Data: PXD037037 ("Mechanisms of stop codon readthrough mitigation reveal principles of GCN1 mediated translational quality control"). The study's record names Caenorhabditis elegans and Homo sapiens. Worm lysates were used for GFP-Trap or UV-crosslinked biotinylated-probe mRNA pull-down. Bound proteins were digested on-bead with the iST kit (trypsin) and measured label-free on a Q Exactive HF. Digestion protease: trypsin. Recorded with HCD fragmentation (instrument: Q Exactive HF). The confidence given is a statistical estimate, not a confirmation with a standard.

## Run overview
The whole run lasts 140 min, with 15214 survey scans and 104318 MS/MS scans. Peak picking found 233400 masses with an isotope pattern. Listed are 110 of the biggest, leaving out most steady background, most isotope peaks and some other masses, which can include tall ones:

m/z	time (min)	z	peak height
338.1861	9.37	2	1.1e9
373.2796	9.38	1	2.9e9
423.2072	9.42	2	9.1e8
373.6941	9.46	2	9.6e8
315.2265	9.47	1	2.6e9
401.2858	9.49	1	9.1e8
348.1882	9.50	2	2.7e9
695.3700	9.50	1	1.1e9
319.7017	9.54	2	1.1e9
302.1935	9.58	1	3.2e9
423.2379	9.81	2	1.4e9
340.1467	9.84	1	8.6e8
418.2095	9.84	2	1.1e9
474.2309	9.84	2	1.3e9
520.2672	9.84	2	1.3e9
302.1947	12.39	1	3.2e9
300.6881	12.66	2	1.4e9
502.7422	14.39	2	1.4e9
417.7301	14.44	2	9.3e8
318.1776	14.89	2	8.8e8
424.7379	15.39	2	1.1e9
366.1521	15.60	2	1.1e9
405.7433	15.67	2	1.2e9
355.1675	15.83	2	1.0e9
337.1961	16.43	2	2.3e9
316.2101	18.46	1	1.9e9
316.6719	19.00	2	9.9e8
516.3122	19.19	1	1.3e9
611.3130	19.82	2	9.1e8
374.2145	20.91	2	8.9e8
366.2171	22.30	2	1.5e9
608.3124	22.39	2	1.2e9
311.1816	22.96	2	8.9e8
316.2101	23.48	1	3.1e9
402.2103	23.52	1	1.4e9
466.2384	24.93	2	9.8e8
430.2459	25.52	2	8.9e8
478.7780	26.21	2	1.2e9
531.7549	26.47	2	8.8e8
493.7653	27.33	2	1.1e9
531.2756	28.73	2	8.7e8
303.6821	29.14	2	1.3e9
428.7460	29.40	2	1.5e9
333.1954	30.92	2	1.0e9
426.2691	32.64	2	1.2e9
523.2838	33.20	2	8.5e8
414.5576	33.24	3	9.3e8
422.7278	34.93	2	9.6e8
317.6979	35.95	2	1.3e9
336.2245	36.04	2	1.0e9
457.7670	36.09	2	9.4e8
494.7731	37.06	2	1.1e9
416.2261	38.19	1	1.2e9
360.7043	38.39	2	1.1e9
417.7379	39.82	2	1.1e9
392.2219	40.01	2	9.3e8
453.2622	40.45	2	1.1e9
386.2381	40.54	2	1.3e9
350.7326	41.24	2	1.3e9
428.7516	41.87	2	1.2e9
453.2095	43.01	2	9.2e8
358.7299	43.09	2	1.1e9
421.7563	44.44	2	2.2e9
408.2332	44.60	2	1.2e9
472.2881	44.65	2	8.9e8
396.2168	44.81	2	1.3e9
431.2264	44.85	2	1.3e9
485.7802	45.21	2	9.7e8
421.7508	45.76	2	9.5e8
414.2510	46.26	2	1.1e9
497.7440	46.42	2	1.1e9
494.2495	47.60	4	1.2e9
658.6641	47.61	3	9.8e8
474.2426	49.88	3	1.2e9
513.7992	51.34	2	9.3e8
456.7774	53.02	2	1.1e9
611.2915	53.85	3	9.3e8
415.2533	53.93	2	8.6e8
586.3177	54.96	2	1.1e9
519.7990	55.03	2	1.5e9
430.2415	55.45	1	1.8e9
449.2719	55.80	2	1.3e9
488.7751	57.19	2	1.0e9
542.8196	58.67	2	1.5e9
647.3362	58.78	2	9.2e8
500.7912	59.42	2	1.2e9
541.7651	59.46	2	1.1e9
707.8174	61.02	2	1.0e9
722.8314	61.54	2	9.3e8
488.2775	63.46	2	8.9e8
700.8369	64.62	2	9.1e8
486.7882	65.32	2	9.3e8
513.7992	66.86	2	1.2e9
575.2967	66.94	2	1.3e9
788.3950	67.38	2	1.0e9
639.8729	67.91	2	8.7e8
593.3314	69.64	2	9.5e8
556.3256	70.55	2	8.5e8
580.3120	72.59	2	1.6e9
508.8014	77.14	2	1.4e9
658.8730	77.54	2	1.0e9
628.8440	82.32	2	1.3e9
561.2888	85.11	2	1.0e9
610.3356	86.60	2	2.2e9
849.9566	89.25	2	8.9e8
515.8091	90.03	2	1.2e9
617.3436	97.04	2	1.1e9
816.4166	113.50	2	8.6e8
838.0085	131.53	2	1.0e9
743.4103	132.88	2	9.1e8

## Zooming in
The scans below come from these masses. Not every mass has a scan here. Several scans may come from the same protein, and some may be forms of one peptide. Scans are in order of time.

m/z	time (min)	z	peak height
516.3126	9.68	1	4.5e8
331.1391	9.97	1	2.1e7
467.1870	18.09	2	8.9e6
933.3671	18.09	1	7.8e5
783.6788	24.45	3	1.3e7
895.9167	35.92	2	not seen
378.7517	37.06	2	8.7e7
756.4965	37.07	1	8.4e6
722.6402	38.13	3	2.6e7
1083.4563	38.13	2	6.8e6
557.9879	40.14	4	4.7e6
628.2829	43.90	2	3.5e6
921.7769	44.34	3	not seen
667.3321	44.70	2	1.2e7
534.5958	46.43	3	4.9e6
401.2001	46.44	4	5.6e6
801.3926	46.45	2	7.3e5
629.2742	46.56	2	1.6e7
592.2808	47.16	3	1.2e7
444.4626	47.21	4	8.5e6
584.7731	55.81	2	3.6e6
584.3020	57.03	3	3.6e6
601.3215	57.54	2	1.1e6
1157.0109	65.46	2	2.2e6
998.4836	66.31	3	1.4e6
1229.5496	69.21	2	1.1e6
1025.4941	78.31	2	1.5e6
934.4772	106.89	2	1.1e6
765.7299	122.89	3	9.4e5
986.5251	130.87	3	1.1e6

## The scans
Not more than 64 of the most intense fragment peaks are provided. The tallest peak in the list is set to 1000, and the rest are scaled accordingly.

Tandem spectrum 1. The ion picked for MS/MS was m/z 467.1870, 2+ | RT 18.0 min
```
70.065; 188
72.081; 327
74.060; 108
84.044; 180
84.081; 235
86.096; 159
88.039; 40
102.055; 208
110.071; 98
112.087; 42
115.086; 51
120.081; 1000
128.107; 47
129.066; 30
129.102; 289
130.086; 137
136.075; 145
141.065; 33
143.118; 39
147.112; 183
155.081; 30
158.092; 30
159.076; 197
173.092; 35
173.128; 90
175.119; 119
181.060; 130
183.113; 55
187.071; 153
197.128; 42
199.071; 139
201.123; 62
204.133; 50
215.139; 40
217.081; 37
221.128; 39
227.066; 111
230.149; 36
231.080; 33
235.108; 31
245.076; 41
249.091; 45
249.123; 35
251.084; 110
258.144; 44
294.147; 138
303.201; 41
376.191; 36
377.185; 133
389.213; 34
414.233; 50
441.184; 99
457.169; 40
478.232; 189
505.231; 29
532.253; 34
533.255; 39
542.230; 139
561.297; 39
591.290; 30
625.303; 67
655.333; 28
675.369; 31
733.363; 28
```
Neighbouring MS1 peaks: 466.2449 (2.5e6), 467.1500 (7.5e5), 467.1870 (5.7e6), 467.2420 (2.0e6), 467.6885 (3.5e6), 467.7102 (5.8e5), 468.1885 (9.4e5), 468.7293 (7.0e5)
What each peak is: y1 147.112; y2 294.147; y3 441.184; y4 542.230; b2 245.076; y1-H2O 129.102; y1-NH3 130.086; y2-CH4SO 230.149; y3-CH4SO 377.185; y4-CH4SO 478.232; y5-CH4SO 625.303; b2-H2O 227.066; a1 102.055; a2 217.081; imm. T 74.060; imm. E-H2O 84.044; imm. K-NH3 84.081; imm. D 88.039; imm. F 120.081
Candidate: EDFTM(+15.99)M(+15.99)K
Posterior probability: 99%

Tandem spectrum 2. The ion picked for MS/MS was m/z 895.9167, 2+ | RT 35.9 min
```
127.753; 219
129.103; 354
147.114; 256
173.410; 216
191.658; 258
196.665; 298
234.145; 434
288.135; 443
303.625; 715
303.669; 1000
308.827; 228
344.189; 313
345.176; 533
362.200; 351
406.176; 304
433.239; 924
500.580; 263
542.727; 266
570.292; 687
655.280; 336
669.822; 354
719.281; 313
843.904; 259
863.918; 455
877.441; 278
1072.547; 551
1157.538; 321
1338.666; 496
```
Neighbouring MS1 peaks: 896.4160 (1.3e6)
What each peak is: y1 147.114; y2 234.145; y3 362.200; y4 433.239; y5 570.292; y9 1072.547; y11 1338.666; y11^2 669.822; b6 719.281; y1-H2O 129.103; y3-H2O 344.189; y3-NH3 345.176; b3-H2O 288.135; b6-CH4SO 655.280; b10-CH4SO 1157.538; precursor-CH4SO^2 863.918
Candidate: FSAM(+15.99)HEFQNLHAQSK
Posterior probability: 99%

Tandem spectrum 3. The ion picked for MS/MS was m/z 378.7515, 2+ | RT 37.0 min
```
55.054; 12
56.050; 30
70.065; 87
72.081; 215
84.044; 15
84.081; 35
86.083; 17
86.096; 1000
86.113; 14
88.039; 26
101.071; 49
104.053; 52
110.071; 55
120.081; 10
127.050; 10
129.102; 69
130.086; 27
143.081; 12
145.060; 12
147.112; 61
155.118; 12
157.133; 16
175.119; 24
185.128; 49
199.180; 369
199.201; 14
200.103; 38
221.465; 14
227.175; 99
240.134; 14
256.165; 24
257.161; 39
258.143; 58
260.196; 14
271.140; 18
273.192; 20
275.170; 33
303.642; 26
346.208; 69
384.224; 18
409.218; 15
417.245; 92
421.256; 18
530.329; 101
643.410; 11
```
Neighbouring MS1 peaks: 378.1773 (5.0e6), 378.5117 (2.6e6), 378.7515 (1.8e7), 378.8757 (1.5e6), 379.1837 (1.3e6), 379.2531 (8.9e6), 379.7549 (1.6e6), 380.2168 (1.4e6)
What each peak is: y1 147.112; y2 275.170; y3 346.208; y4 417.245; y5 530.329; y6 643.410; b2 227.175; y1-H2O 129.102; y1-NH3 130.086; y2-H2O 257.161; y2-NH3 258.143; a2 199.180; AA internal 143.081; IA-CO internal 157.133; IA internal 185.128; AQ internal 200.103; IAA internal 256.165; AAQ internal 271.140; IAAQ internal 384.224; imm. Q-NH3 84.044; imm. K-NH3 84.081; imm. L/I 86.096; imm. Q 101.071
Candidate: LLIAAQK
Posterior probability: 99%

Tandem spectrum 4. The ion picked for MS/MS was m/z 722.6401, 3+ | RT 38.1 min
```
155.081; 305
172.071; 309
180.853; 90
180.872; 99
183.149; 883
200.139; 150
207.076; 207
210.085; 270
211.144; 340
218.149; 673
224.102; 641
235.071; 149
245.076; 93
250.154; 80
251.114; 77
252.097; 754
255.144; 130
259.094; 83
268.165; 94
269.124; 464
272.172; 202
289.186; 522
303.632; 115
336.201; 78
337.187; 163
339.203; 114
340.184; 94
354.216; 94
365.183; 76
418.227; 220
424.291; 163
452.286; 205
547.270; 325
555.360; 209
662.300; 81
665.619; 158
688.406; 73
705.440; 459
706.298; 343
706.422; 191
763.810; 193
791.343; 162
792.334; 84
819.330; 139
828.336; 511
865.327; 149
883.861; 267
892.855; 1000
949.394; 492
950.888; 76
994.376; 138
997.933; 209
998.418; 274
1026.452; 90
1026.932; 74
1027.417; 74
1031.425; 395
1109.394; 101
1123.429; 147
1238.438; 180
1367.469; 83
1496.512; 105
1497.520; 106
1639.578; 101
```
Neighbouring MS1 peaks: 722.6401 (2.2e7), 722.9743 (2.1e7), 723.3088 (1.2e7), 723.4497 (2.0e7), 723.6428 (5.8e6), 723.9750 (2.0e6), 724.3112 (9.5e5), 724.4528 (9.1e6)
What each peak is: y2 218.149; y3 289.186; y4 418.227; y5 547.270; y6 662.300; y7 791.343; y12^2 706.298; y13^2 763.810; y14^2 828.336; y15^2 892.855; y16^2 949.394; y17^2 997.933; y17^3 665.619; y18^2 1026.452; b2 172.071; b3 269.124; y2-H2O 200.139; y14-H2O^2 819.330; y15-H2O^2 883.861; b3-H2O 251.114; b3-NH3 252.097; b4-NH3 365.183; GP internal 155.081; PL-CO internal 183.149; PL internal 211.144; ED internal 245.076; EE internal 259.094; GPL internal 268.165; PLE internal 340.184
Candidate: NGPLEEDGERYDEDEEAAK
Posterior probability: 99%

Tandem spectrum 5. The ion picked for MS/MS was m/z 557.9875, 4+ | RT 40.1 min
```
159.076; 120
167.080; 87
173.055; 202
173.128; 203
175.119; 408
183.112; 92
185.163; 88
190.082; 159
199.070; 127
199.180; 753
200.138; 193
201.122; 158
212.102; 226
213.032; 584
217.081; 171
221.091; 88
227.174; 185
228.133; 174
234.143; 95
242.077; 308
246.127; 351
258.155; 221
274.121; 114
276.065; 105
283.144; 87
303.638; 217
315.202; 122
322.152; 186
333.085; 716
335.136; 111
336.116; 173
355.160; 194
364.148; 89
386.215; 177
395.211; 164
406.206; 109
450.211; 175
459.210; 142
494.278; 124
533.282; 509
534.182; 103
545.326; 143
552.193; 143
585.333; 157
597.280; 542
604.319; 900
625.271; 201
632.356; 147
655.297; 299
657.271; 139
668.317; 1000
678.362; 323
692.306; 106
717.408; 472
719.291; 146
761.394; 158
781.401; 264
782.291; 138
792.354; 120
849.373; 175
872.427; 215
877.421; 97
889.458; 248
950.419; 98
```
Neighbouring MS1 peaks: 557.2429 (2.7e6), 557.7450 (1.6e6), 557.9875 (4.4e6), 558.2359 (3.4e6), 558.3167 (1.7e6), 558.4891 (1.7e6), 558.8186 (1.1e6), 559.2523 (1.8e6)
What each peak is: y1 175.119; y2 322.152; y3 459.210; b2 221.091; b3 336.116; b5 552.193; y2-CH4SO 258.155; y3-CH4SO 395.211; y4-CH4SO 494.278; y11-NH3^2 657.271; b5-H2O 534.182; b7-H2O 782.291
Candidate: YGDSEFTVQ(+0.98)STTGHC(+57.02)VHM(+15.99)R
Posterior probability: 35%
Also possible: anything else (confidence 65%)

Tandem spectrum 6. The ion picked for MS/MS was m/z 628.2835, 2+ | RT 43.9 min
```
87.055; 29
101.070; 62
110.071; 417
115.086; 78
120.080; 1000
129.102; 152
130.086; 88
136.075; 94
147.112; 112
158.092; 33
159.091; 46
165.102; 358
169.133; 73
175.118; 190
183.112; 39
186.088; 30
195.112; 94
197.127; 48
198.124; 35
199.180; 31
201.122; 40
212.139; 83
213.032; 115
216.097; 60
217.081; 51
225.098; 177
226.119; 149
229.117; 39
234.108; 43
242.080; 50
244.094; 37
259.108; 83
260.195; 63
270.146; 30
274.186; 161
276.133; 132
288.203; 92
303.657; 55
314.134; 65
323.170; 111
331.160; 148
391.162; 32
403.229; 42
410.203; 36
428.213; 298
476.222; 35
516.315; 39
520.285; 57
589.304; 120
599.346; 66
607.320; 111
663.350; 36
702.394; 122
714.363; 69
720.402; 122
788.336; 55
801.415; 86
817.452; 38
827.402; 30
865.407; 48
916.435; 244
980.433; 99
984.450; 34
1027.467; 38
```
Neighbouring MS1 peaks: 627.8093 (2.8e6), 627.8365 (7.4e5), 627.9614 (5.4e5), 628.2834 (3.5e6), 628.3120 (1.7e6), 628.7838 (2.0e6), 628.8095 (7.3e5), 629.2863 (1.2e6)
What each peak is: y1 175.118; y2 274.186; y3 403.229; y4 516.315; y5 663.350; y7 865.407; y8 980.433; b2 276.133; b3 391.162; y1-NH3 158.092; y5-CH4SO 599.346; y5-H2O^2 323.170; y8-CH4SO 916.435; b2-NH3 259.108; imm. Q 101.070; imm. F 120.080
Candidate: FQDSDM(+15.99)LEVR
Posterior probability: 99%

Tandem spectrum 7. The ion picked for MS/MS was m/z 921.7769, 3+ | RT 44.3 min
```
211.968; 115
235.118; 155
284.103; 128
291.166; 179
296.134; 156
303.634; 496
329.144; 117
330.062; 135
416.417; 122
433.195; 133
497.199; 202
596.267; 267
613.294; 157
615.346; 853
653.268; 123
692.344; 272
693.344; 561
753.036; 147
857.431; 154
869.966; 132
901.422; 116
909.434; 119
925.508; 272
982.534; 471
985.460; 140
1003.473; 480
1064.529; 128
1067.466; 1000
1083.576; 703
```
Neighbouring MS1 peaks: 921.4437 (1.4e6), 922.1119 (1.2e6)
What each peak is: no ion series assigned
Candidate: no reliable match

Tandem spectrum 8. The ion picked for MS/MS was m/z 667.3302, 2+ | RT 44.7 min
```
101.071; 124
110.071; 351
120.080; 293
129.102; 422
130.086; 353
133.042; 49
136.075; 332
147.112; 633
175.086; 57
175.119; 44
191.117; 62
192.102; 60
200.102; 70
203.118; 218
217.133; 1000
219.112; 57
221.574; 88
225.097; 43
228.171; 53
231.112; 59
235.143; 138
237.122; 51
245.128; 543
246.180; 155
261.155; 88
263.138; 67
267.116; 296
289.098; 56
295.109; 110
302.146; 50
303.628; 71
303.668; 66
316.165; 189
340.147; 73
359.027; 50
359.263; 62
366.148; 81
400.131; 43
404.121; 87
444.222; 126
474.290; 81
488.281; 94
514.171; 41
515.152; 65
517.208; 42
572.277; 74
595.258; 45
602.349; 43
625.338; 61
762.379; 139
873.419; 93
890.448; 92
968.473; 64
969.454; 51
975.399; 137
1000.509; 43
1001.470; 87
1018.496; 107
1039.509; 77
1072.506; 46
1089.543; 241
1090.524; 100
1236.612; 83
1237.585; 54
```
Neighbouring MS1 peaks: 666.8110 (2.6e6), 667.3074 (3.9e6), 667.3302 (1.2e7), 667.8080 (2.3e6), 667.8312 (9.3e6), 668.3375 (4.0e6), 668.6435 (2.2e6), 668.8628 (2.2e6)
What each peak is: y1 147.112; y2 246.180; y3 359.263; y4 474.290; y5 602.349; y6 762.379; y7 890.448; y8 1018.496; y9 1089.543; y10 1236.612; b2 245.128; b3 316.165; b4 444.222; b5 572.277; b8 975.399; y1-H2O 129.102; y1-NH3 130.086; y2-H2O 228.171; y7-NH3 873.419; y8-NH3 1001.470; y9-NH3 1072.506; a2 217.133; FA-CO internal 191.117; AQ internal 200.102; FA internal 219.112; QC(+57.02) internal 289.098; C(+57.02)QD internal 404.121; C(+57.02)QDL internal 517.208; imm. Q 101.071; imm. F 120.080; imm. C(cam) 133.042
Candidate: PFAQQC(+57.02)QDLVK
Posterior probability: 99%

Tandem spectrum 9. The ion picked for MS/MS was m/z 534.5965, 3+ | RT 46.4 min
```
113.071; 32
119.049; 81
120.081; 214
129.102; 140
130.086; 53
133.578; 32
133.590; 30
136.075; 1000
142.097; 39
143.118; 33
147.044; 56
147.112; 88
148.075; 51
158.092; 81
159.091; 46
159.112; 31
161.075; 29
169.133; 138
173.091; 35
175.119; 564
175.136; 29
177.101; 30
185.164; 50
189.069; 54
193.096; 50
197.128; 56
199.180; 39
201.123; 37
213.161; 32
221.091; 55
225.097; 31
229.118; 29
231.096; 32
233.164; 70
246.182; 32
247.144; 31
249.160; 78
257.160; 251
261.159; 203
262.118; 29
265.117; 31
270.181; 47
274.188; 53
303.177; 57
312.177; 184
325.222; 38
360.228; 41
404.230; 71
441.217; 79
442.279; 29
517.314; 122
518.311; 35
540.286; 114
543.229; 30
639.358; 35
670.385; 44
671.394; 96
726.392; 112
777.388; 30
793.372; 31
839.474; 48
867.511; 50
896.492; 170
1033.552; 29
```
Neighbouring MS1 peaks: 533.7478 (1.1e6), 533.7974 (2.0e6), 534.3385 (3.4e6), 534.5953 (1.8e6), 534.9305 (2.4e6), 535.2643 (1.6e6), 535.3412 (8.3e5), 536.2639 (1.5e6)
What each peak is: y1 175.119; y2 312.177; y3 441.217; y4 540.286; y5 639.358; y6 726.392; y7 839.474; y8 896.492; y9 1033.552; b2 221.091; y1-NH3 158.092; a2 193.096; LS internal 201.123; SH internal 225.097; VE internal 229.118; FN internal 262.118; imm. F 120.081; imm. Y 136.075
Candidate: YGFNSHGLSVVEHR
Posterior probability: 99%

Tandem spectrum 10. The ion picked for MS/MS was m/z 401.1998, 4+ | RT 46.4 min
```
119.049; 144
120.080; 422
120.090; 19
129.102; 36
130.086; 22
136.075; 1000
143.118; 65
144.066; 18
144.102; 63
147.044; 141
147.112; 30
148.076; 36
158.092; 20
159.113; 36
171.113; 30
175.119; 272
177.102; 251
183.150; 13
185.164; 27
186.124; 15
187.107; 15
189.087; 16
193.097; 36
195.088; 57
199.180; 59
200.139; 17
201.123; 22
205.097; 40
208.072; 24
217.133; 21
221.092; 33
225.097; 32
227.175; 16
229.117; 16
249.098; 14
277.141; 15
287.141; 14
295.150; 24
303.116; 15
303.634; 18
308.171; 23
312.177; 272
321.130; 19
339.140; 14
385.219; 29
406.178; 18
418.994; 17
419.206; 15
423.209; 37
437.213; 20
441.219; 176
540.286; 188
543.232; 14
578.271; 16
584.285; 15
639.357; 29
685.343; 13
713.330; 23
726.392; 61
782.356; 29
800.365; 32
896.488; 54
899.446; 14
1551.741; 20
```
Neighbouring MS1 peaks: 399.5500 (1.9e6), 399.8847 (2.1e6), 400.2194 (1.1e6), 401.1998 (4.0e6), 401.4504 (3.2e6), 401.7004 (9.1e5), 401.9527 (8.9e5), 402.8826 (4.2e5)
The same neutral mass as scan 9, at another charge and at about the same time. Recurring here: scan 9's b2, y1, y2, y3, y4, y5, y6 and y8.
What each peak is: y1 175.119; y2 312.177; y3 441.219; y4 540.286; y5 639.357; y6 726.392; y8 896.488; b2 221.092; y1-NH3 158.092; y2-NH3 295.150; y3-H2O 423.209; a2 193.097; GL-CO internal 143.118; SV-CO internal 159.113; GL internal 171.113; GF-CO internal 177.102; SV internal 187.107; HG internal 195.088; LS internal 201.123; GF internal 205.097; SH internal 225.097; VE internal 229.117; HGL internal 308.171; NSH-H2O internal 321.130; NSH internal 339.140; imm. F 120.080; imm. Y 136.075
Candidate: YGFNSHGLSVVEHR
Posterior probability: 99%

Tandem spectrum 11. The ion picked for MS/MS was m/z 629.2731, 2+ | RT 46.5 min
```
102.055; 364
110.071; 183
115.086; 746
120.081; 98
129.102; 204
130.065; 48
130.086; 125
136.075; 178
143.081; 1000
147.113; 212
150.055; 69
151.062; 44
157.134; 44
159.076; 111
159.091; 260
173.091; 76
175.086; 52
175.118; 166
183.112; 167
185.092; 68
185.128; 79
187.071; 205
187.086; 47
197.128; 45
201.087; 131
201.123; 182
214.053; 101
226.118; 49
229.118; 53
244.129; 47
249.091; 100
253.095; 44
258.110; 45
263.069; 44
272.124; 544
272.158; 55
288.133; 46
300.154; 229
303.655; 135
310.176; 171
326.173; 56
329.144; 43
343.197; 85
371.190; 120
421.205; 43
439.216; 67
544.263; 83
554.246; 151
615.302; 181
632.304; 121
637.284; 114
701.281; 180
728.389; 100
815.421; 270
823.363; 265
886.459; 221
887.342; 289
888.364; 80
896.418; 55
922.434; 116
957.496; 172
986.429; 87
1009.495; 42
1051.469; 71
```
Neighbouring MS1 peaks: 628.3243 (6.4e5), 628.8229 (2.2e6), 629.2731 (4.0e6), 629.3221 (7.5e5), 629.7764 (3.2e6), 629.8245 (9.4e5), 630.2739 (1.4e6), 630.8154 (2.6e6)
What each peak is: y1 147.113; y2 310.176; y3 439.216; y4 554.246; y5 701.281; y7 986.429; b2 143.081; b3 272.124; b4 371.190; y1-H2O 129.102; y1-NH3 130.086; y3-H2O 421.205; y5-CH4SO 637.284; y6-CH4SO 823.363; y7-CH4SO 922.434; y8-CH4SO 1051.469; a2 115.086; a3 244.129; a4 343.197; AE-CO internal 173.091; AE internal 201.087; EV-CO internal 201.123; EV internal 229.118; M(+15.99)D internal 263.069; AEV internal 300.154; imm. E 102.055; imm. Y 136.075; imm. W 159.091
Candidate: AAEVWM(+15.99)DEYK
Posterior probability: 99%

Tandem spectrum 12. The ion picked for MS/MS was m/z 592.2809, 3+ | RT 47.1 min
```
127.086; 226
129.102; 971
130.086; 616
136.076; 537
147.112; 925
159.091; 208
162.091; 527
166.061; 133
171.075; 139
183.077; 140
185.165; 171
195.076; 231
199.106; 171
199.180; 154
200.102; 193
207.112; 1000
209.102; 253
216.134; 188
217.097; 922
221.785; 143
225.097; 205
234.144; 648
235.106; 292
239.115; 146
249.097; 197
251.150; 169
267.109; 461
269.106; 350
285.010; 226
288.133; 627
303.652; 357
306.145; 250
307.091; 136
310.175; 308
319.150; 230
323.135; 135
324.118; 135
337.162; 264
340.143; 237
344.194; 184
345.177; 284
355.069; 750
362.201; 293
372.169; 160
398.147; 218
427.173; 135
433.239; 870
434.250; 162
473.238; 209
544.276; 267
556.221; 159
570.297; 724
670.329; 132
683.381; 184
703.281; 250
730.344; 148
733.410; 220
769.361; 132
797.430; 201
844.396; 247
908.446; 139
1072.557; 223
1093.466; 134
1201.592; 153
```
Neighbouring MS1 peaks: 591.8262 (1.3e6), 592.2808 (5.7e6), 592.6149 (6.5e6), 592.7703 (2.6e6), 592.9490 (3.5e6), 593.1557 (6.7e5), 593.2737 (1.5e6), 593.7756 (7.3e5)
Against scan 2, this peptide measures about 16.00 Da lighter. Recurring here: that scan's y1, y2, y3, y4, y5 and y9. Shifted by that mass: scan 2's b6 to 703.281.
What each peak is: y1 147.112; y2 234.144; y3 362.201; y4 433.239; y5 570.297; y6 683.381; y7 797.430; y9 1072.557; y10 1201.592; b2 235.106; b3 306.145; b6 703.281; y1-H2O 129.102; y1-NH3 130.086; y2-H2O 216.134; y3-H2O 344.194; y3-NH3 345.177; b2-H2O 217.097; b3-H2O 288.133; a2 207.112; AQ internal 200.102; HA internal 209.102; HE-CO internal 239.115; HE-H2O internal 249.097; LH internal 251.150; HE internal 267.109; MH internal 269.106; HAQ internal 337.162; AMH internal 340.143; MHE internal 398.147; SAMH internal 427.173
Candidate: FSAMHEFQNLHAQSK
Posterior probability: 99%

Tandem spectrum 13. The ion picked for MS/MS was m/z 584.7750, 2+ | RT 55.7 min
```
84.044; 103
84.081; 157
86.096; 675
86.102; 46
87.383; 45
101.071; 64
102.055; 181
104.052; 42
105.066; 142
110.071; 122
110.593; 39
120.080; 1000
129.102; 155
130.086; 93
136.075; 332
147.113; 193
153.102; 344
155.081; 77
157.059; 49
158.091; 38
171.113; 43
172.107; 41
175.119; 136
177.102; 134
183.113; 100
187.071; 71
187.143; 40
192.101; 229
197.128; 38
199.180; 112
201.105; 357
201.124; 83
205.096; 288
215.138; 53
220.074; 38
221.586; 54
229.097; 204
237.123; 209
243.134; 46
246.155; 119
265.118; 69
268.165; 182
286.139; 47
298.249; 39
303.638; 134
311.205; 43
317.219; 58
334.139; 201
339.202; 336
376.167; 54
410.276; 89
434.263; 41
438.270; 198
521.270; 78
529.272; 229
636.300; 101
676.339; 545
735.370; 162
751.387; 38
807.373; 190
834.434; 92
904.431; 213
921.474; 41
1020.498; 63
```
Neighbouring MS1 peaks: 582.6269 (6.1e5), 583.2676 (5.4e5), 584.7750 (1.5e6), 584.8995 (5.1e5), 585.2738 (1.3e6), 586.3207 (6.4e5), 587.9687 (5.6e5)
What each peak is: y1 175.119; y2 246.155; y5 529.272; y6 676.339; y7 807.373; y8 904.431; b2 265.118; y1-NH3 158.091; a2 237.123; PMF internal 376.167; imm. E-H2O 84.044; imm. E 102.055; imm. M 104.052; imm. F 120.080; imm. Y 136.075
Candidate: YTPMFGPEAR
Posterior probability: 99%

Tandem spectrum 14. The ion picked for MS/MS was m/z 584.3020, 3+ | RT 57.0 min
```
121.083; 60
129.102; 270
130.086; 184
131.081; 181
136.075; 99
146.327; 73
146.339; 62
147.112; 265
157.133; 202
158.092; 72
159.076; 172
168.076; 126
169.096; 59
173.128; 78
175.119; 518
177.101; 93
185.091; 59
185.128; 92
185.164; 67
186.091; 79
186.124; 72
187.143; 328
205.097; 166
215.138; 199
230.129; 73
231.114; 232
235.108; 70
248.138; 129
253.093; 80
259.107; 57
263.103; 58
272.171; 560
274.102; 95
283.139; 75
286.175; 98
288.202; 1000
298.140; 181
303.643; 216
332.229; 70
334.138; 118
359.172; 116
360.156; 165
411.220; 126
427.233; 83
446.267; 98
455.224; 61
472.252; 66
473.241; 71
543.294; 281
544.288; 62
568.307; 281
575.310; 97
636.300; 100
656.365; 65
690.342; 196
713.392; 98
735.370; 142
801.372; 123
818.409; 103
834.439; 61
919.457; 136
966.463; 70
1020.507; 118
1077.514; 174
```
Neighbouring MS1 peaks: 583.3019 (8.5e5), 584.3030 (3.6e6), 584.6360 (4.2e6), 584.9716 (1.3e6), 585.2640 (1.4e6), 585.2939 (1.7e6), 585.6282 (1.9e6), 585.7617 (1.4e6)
What each peak is: y1 147.112; y3 332.229; y4 446.267; y5 575.310; y6 690.342; y7 818.409; y8 919.457; y9 1020.507; y10 1077.514; y1-H2O 129.102; y1-NH3 130.086; y7-NH3 801.372; b2-NH3 259.107; b3-H2O 359.172; b3-NH3 360.156; b4-H2O 472.252; b4-NH3 473.241; b5-H2O 543.294; b6-H2O 656.365; b7-H2O 713.392; a2 248.138; TLA internal 286.175
Candidate: QFTLALGTTQDENGKK
Posterior probability: 99%

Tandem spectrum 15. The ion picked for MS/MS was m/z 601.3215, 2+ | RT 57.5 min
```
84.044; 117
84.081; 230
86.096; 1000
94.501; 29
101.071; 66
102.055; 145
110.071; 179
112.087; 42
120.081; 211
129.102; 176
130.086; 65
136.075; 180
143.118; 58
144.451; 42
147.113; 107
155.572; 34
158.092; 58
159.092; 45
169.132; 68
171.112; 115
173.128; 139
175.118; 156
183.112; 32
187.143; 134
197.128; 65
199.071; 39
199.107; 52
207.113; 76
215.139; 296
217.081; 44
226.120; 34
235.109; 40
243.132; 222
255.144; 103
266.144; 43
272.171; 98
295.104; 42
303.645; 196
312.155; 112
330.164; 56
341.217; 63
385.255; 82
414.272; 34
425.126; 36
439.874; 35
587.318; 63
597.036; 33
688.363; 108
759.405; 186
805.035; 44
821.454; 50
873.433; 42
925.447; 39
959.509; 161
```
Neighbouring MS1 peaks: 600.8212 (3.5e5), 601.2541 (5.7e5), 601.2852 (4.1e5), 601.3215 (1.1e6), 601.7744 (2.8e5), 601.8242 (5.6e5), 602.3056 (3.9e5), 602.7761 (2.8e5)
What each peak is: y1 175.118; y2 272.171; y3 385.255; y5 587.318; y6 688.363; y7 759.405; y9 959.509; b2 243.132; b3 330.164; y1-NH3 158.092; y2-NH3 255.144; b3-H2O 312.155; a2 215.139; ES-H2O internal 199.071; ES internal 217.081; imm. E-H2O 84.044; imm. L/I 86.096; imm. E 102.055; imm. R-NH3 112.087
Candidate: LESIATSDIPR
Posterior probability: 99%

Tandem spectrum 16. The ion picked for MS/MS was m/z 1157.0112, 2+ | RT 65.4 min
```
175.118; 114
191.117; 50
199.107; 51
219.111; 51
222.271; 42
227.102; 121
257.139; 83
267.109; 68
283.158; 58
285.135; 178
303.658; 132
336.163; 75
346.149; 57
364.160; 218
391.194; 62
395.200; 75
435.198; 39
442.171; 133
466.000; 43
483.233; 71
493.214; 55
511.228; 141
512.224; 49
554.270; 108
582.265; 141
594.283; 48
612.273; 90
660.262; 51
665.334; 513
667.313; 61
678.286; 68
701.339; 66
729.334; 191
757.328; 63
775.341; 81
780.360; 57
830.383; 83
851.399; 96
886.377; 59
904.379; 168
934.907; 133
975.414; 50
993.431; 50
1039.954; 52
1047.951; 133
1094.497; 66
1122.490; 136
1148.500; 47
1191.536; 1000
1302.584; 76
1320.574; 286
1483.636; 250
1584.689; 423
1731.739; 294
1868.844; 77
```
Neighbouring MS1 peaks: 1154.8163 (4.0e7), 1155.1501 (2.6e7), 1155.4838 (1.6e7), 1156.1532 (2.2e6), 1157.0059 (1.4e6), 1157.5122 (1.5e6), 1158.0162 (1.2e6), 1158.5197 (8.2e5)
What each peak is: y1 175.118; y3 395.200; y6 665.334; y7 780.360; y8 851.399; y10 1094.497; y11 1191.536; y12 1320.574; y13 1483.636; y14 1584.689; y15 1731.739; y16^2 934.907; y18^2 1047.951; b2 219.111; b5 582.265; b6 729.334; b7 830.383; b8 993.431; b9 1122.490; y12-H2O 1302.584; a2 191.117; a5 554.270; a6 701.339; precursor-NH3^2 1148.500; PE-CO internal 199.107; PE internal 227.102; HF-CO internal 257.139; EH internal 267.109; HF internal 285.135; PEH-H2O internal 346.149; PEH internal 364.160; FPEH internal 511.228; PEHFT internal 612.273; PEHFTY internal 775.341
Candidate: AFPEHFTYEPNEADAAQGYR
Posterior probability: 99%

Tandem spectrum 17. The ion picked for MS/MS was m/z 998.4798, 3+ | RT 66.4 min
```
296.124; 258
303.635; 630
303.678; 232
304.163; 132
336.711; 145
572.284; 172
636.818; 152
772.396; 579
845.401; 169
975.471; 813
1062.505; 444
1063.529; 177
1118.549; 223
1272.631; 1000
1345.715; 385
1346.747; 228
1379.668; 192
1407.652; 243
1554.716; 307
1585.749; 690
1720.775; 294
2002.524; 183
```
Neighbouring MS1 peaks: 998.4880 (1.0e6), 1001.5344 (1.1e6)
What each peak is: y2 304.163; y9 975.471; y10 1062.505; y12 1272.631; y12^2 636.818; y15 1585.749; b5 572.284; b8 845.401; b14 1407.652; b17 1720.775; a14 1379.668
Candidate: RNSVDTATSSSLSTPSEPLSPTSSLGEER isolated at M+1
Posterior probability: 90%

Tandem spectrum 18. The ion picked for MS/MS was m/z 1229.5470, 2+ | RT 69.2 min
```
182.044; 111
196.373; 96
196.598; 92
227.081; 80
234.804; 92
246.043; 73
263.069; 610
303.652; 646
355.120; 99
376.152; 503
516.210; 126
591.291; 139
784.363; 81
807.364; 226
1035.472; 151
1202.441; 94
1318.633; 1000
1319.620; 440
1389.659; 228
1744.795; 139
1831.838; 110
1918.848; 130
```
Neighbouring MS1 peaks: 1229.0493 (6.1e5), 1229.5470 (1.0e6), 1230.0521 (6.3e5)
What each peak is: y5 591.291; y7 807.364; y9 1035.472; y12 1318.633; y13 1389.659; y17 1831.838; y18 1918.848; b2 263.069; b3 376.152
Candidate: DM(+15.99)LYSAQDQAPSVEVTDEDTVK isolated at M+1
Posterior probability: 90%

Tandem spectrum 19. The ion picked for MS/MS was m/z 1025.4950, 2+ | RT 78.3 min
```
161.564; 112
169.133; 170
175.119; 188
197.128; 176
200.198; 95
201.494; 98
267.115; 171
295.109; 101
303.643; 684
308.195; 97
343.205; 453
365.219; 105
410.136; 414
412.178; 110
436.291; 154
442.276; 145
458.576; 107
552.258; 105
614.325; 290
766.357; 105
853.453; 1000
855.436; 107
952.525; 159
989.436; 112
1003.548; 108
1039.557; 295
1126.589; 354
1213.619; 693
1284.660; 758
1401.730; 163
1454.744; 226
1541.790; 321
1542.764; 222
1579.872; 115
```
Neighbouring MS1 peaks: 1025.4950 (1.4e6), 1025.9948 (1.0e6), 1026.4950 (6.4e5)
What each peak is: y1 175.119; y3 343.205; y4 442.276; y8 853.453; y9 952.525; y10 1039.557; y11 1126.589; y12 1213.619; y13 1284.660; y15 1454.744; y16 1541.790; b2 295.109; b3 410.136; b7 766.357; a2 267.115; VP-CO internal 169.133; VP internal 197.128
Candidate: YMDVSGLASSSVPANEVPAR
Posterior probability: 99%

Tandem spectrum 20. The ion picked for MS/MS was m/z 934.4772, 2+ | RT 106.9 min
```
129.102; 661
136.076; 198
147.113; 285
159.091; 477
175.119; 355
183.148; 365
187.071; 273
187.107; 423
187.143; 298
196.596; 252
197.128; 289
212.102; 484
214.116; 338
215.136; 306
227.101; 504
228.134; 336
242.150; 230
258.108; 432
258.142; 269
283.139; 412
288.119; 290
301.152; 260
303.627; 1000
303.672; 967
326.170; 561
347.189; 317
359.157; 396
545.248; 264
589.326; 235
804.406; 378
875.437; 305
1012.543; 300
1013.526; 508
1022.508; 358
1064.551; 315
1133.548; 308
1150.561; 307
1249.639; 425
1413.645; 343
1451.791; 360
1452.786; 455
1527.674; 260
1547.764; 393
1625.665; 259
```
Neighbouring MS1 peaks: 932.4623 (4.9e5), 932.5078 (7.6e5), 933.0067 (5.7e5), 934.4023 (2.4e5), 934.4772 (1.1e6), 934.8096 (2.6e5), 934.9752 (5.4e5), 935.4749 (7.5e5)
What each peak is: y1 147.113; y3 347.189; y5 589.326; y7 804.406; y8 875.437; y9 1022.508; y10 1150.561; y11 1249.639; b2 215.136; b10 1064.551; y1-H2O 129.102; y2-H2O 258.142; b2-H2O 197.128; b11-H2O 1133.548; a2 187.143; GEA internal 258.108; TGE internal 288.119; TGEA internal 359.157
Candidate: ITGEAFVQFASQELAEK
Posterior probability: 98%

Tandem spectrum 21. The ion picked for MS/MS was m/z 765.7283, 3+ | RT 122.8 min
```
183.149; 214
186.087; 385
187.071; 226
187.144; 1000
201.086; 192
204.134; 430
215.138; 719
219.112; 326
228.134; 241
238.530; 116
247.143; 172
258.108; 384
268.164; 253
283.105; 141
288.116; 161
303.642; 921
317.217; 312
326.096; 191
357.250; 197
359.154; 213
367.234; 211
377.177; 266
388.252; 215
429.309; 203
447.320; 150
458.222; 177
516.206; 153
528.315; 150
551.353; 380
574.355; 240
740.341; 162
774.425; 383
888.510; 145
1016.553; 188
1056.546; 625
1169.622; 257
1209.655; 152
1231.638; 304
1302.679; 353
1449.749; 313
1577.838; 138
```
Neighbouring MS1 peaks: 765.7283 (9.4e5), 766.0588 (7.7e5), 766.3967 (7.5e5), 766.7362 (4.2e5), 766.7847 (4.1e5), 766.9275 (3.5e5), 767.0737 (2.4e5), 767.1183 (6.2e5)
Against scan 20, the neutral mass is about 427.22 Da heavier. Recurring here: scan 20's b2. Moved by the same mass: that scan's y3 to 774.425 (y7 here), y5 to 1016.553 (y9 here), y7 to 1231.638 (y11 here), y8 to 1302.679 (y12 here), y9 to 1449.749 (y13 here).
What each peak is: y2 204.134; y3 317.217; y4 388.252; y5 574.355; y7 774.425; y9 1016.553; y11 1231.638; y12 1302.679; y13 1449.749; b2 215.138; a2 187.144; GEA internal 258.108; TGE internal 288.116; TGEA internal 359.154; SQEL internal 458.222
Candidate: ITGEAFVQFASQELAEK(+58.01)ALGK
Posterior probability: 75%
Also possible: anything else (confidence 25%)

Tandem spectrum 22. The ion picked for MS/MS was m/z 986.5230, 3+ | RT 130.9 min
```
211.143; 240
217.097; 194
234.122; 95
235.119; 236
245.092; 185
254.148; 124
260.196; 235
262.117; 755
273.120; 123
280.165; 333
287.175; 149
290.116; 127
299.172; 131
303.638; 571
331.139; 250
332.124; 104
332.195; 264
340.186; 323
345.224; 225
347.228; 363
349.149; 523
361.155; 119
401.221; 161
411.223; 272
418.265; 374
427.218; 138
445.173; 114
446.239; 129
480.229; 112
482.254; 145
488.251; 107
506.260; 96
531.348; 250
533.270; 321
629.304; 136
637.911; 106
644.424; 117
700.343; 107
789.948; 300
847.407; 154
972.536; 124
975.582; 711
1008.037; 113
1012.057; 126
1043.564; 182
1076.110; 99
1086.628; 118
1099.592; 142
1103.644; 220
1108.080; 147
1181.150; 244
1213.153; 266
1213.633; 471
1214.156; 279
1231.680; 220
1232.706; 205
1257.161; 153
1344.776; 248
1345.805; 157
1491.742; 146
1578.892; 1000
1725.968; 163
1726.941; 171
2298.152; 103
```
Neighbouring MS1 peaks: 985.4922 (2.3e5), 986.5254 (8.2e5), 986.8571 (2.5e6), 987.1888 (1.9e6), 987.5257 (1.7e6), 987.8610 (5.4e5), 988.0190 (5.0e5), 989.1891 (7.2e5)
What each peak is: y2 260.196; y3 347.228; y4 418.265; y5 531.348; y9 975.582; y10 1103.644; y12 1344.776; y14 1578.892; y14^2 789.948; y15 1725.968; y18^2 1008.037; y19^2 1043.564; y20^2 1108.080; y22^2 1213.153; b3 332.195; b4 446.239; b5 533.270; y10-NH3 1086.628; y22-CH4SO^2 1181.150; PL internal 211.143; FN-CO internal 234.122; PH internal 235.119; FN internal 262.117; AAM(+15.99) internal 290.116; FNS-H2O internal 331.139; PLE internal 340.186; FNS internal 349.149; AAM(+15.99)A internal 361.155; PLEA internal 411.223; SPLE internal 427.218
Candidate: AIFNSPLEAAM(+15.99)AFPHLQQPSFLLASLK
Posterior probability: 99%

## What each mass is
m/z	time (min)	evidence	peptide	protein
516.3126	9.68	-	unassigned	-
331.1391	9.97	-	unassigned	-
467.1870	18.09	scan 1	EDFTM(+15.99)M(+15.99)K	GYS1
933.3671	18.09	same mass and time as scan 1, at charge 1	EDFTM(+15.99)M(+15.99)K	GYS1
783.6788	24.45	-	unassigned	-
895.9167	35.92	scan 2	FSAM(+15.99)HEFQNLHAQSK	GYS1
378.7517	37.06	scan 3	LLIAAQK	ERLIN2 (or a close relative)
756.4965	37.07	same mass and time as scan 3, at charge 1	LLIAAQK	ERLIN2 (or a close relative)
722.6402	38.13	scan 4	NGPLEEDGERYDEDEEAAK	GYS1
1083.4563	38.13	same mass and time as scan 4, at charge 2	NGPLEEDGERYDEDEEAAK	GYS1
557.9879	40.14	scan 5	YGDSEFTVQ(+0.98)STTGHC(+57.02)VHM(+15.99)R (only a guess)	HNRNPF, if the peptide is right
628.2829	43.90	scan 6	FQDSDM(+15.99)LEVR	DHODH
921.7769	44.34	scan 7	unassigned	-
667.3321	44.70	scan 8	PFAQQC(+57.02)QDLVK	SMPD4
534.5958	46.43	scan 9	YGFNSHGLSVVEHR	DHODH
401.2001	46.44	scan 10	YGFNSHGLSVVEHR	DHODH
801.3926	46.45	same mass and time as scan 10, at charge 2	YGFNSHGLSVVEHR	DHODH
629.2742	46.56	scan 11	AAEVWM(+15.99)DEYK	GALNT2 (or a close relative)
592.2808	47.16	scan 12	FSAMHEFQNLHAQSK	GYS1
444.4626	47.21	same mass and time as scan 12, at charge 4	FSAMHEFQNLHAQSK	GYS1
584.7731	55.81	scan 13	YTPMFGPEAR	SMPD4
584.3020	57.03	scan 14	QFTLALGTTQDENGKK	SMPD4
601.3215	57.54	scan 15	LESIATSDIPR	POLG
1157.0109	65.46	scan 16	AFPEHFTYEPNEADAAQGYR	GYS1
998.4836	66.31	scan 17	RNSVDTATSSSLSTPSEPLSPTSSLGEER isolated at M+1	GYS1
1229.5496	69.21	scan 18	DM(+15.99)LYSAQDQAPSVEVTDEDTVK isolated at M+1	XPR1
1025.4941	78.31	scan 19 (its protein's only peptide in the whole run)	YMDVSGLASSSVPANEVPAR	HOXD13 (rests on one peptide)
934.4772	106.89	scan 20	ITGEAFVQFASQELAEK	HNRNPF
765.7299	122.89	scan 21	ITGEAFVQFASQELAEK(+58.01)ALGK (uncertain)	HNRNPF, if the peptide is right
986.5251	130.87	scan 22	AIFNSPLEAAM(+15.99)AFPHLQQPSFLLASLK	SMPD4

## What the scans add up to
- Scans 1, 2, 4, 12, 16 and 17: 5 peptides of Glycogen [starch] synthase, muscle (GYS1, P13807, Homo sapiens). These scans cover residues 287-301, 423-429, 616-635, 665-683 and 708-736 of its 737 residues.
- Scans 6, 9 and 10: 2 peptides of Dihydroorotate dehydrogenase (quinone), mitochondrial (DHODH, Q02127, Homo sapiens). These scans cover residues 72-81 and 146-159 of its 395 residues.
- Scans 8, 13, 14 and 22: 4 peptides of Sphingomyelin phosphodiesterase 4 (SMPD4, Q9NXE4, Homo sapiens). These scans cover residues 30-56, 63-73, 581-590 and 678-693 of its 866 residues.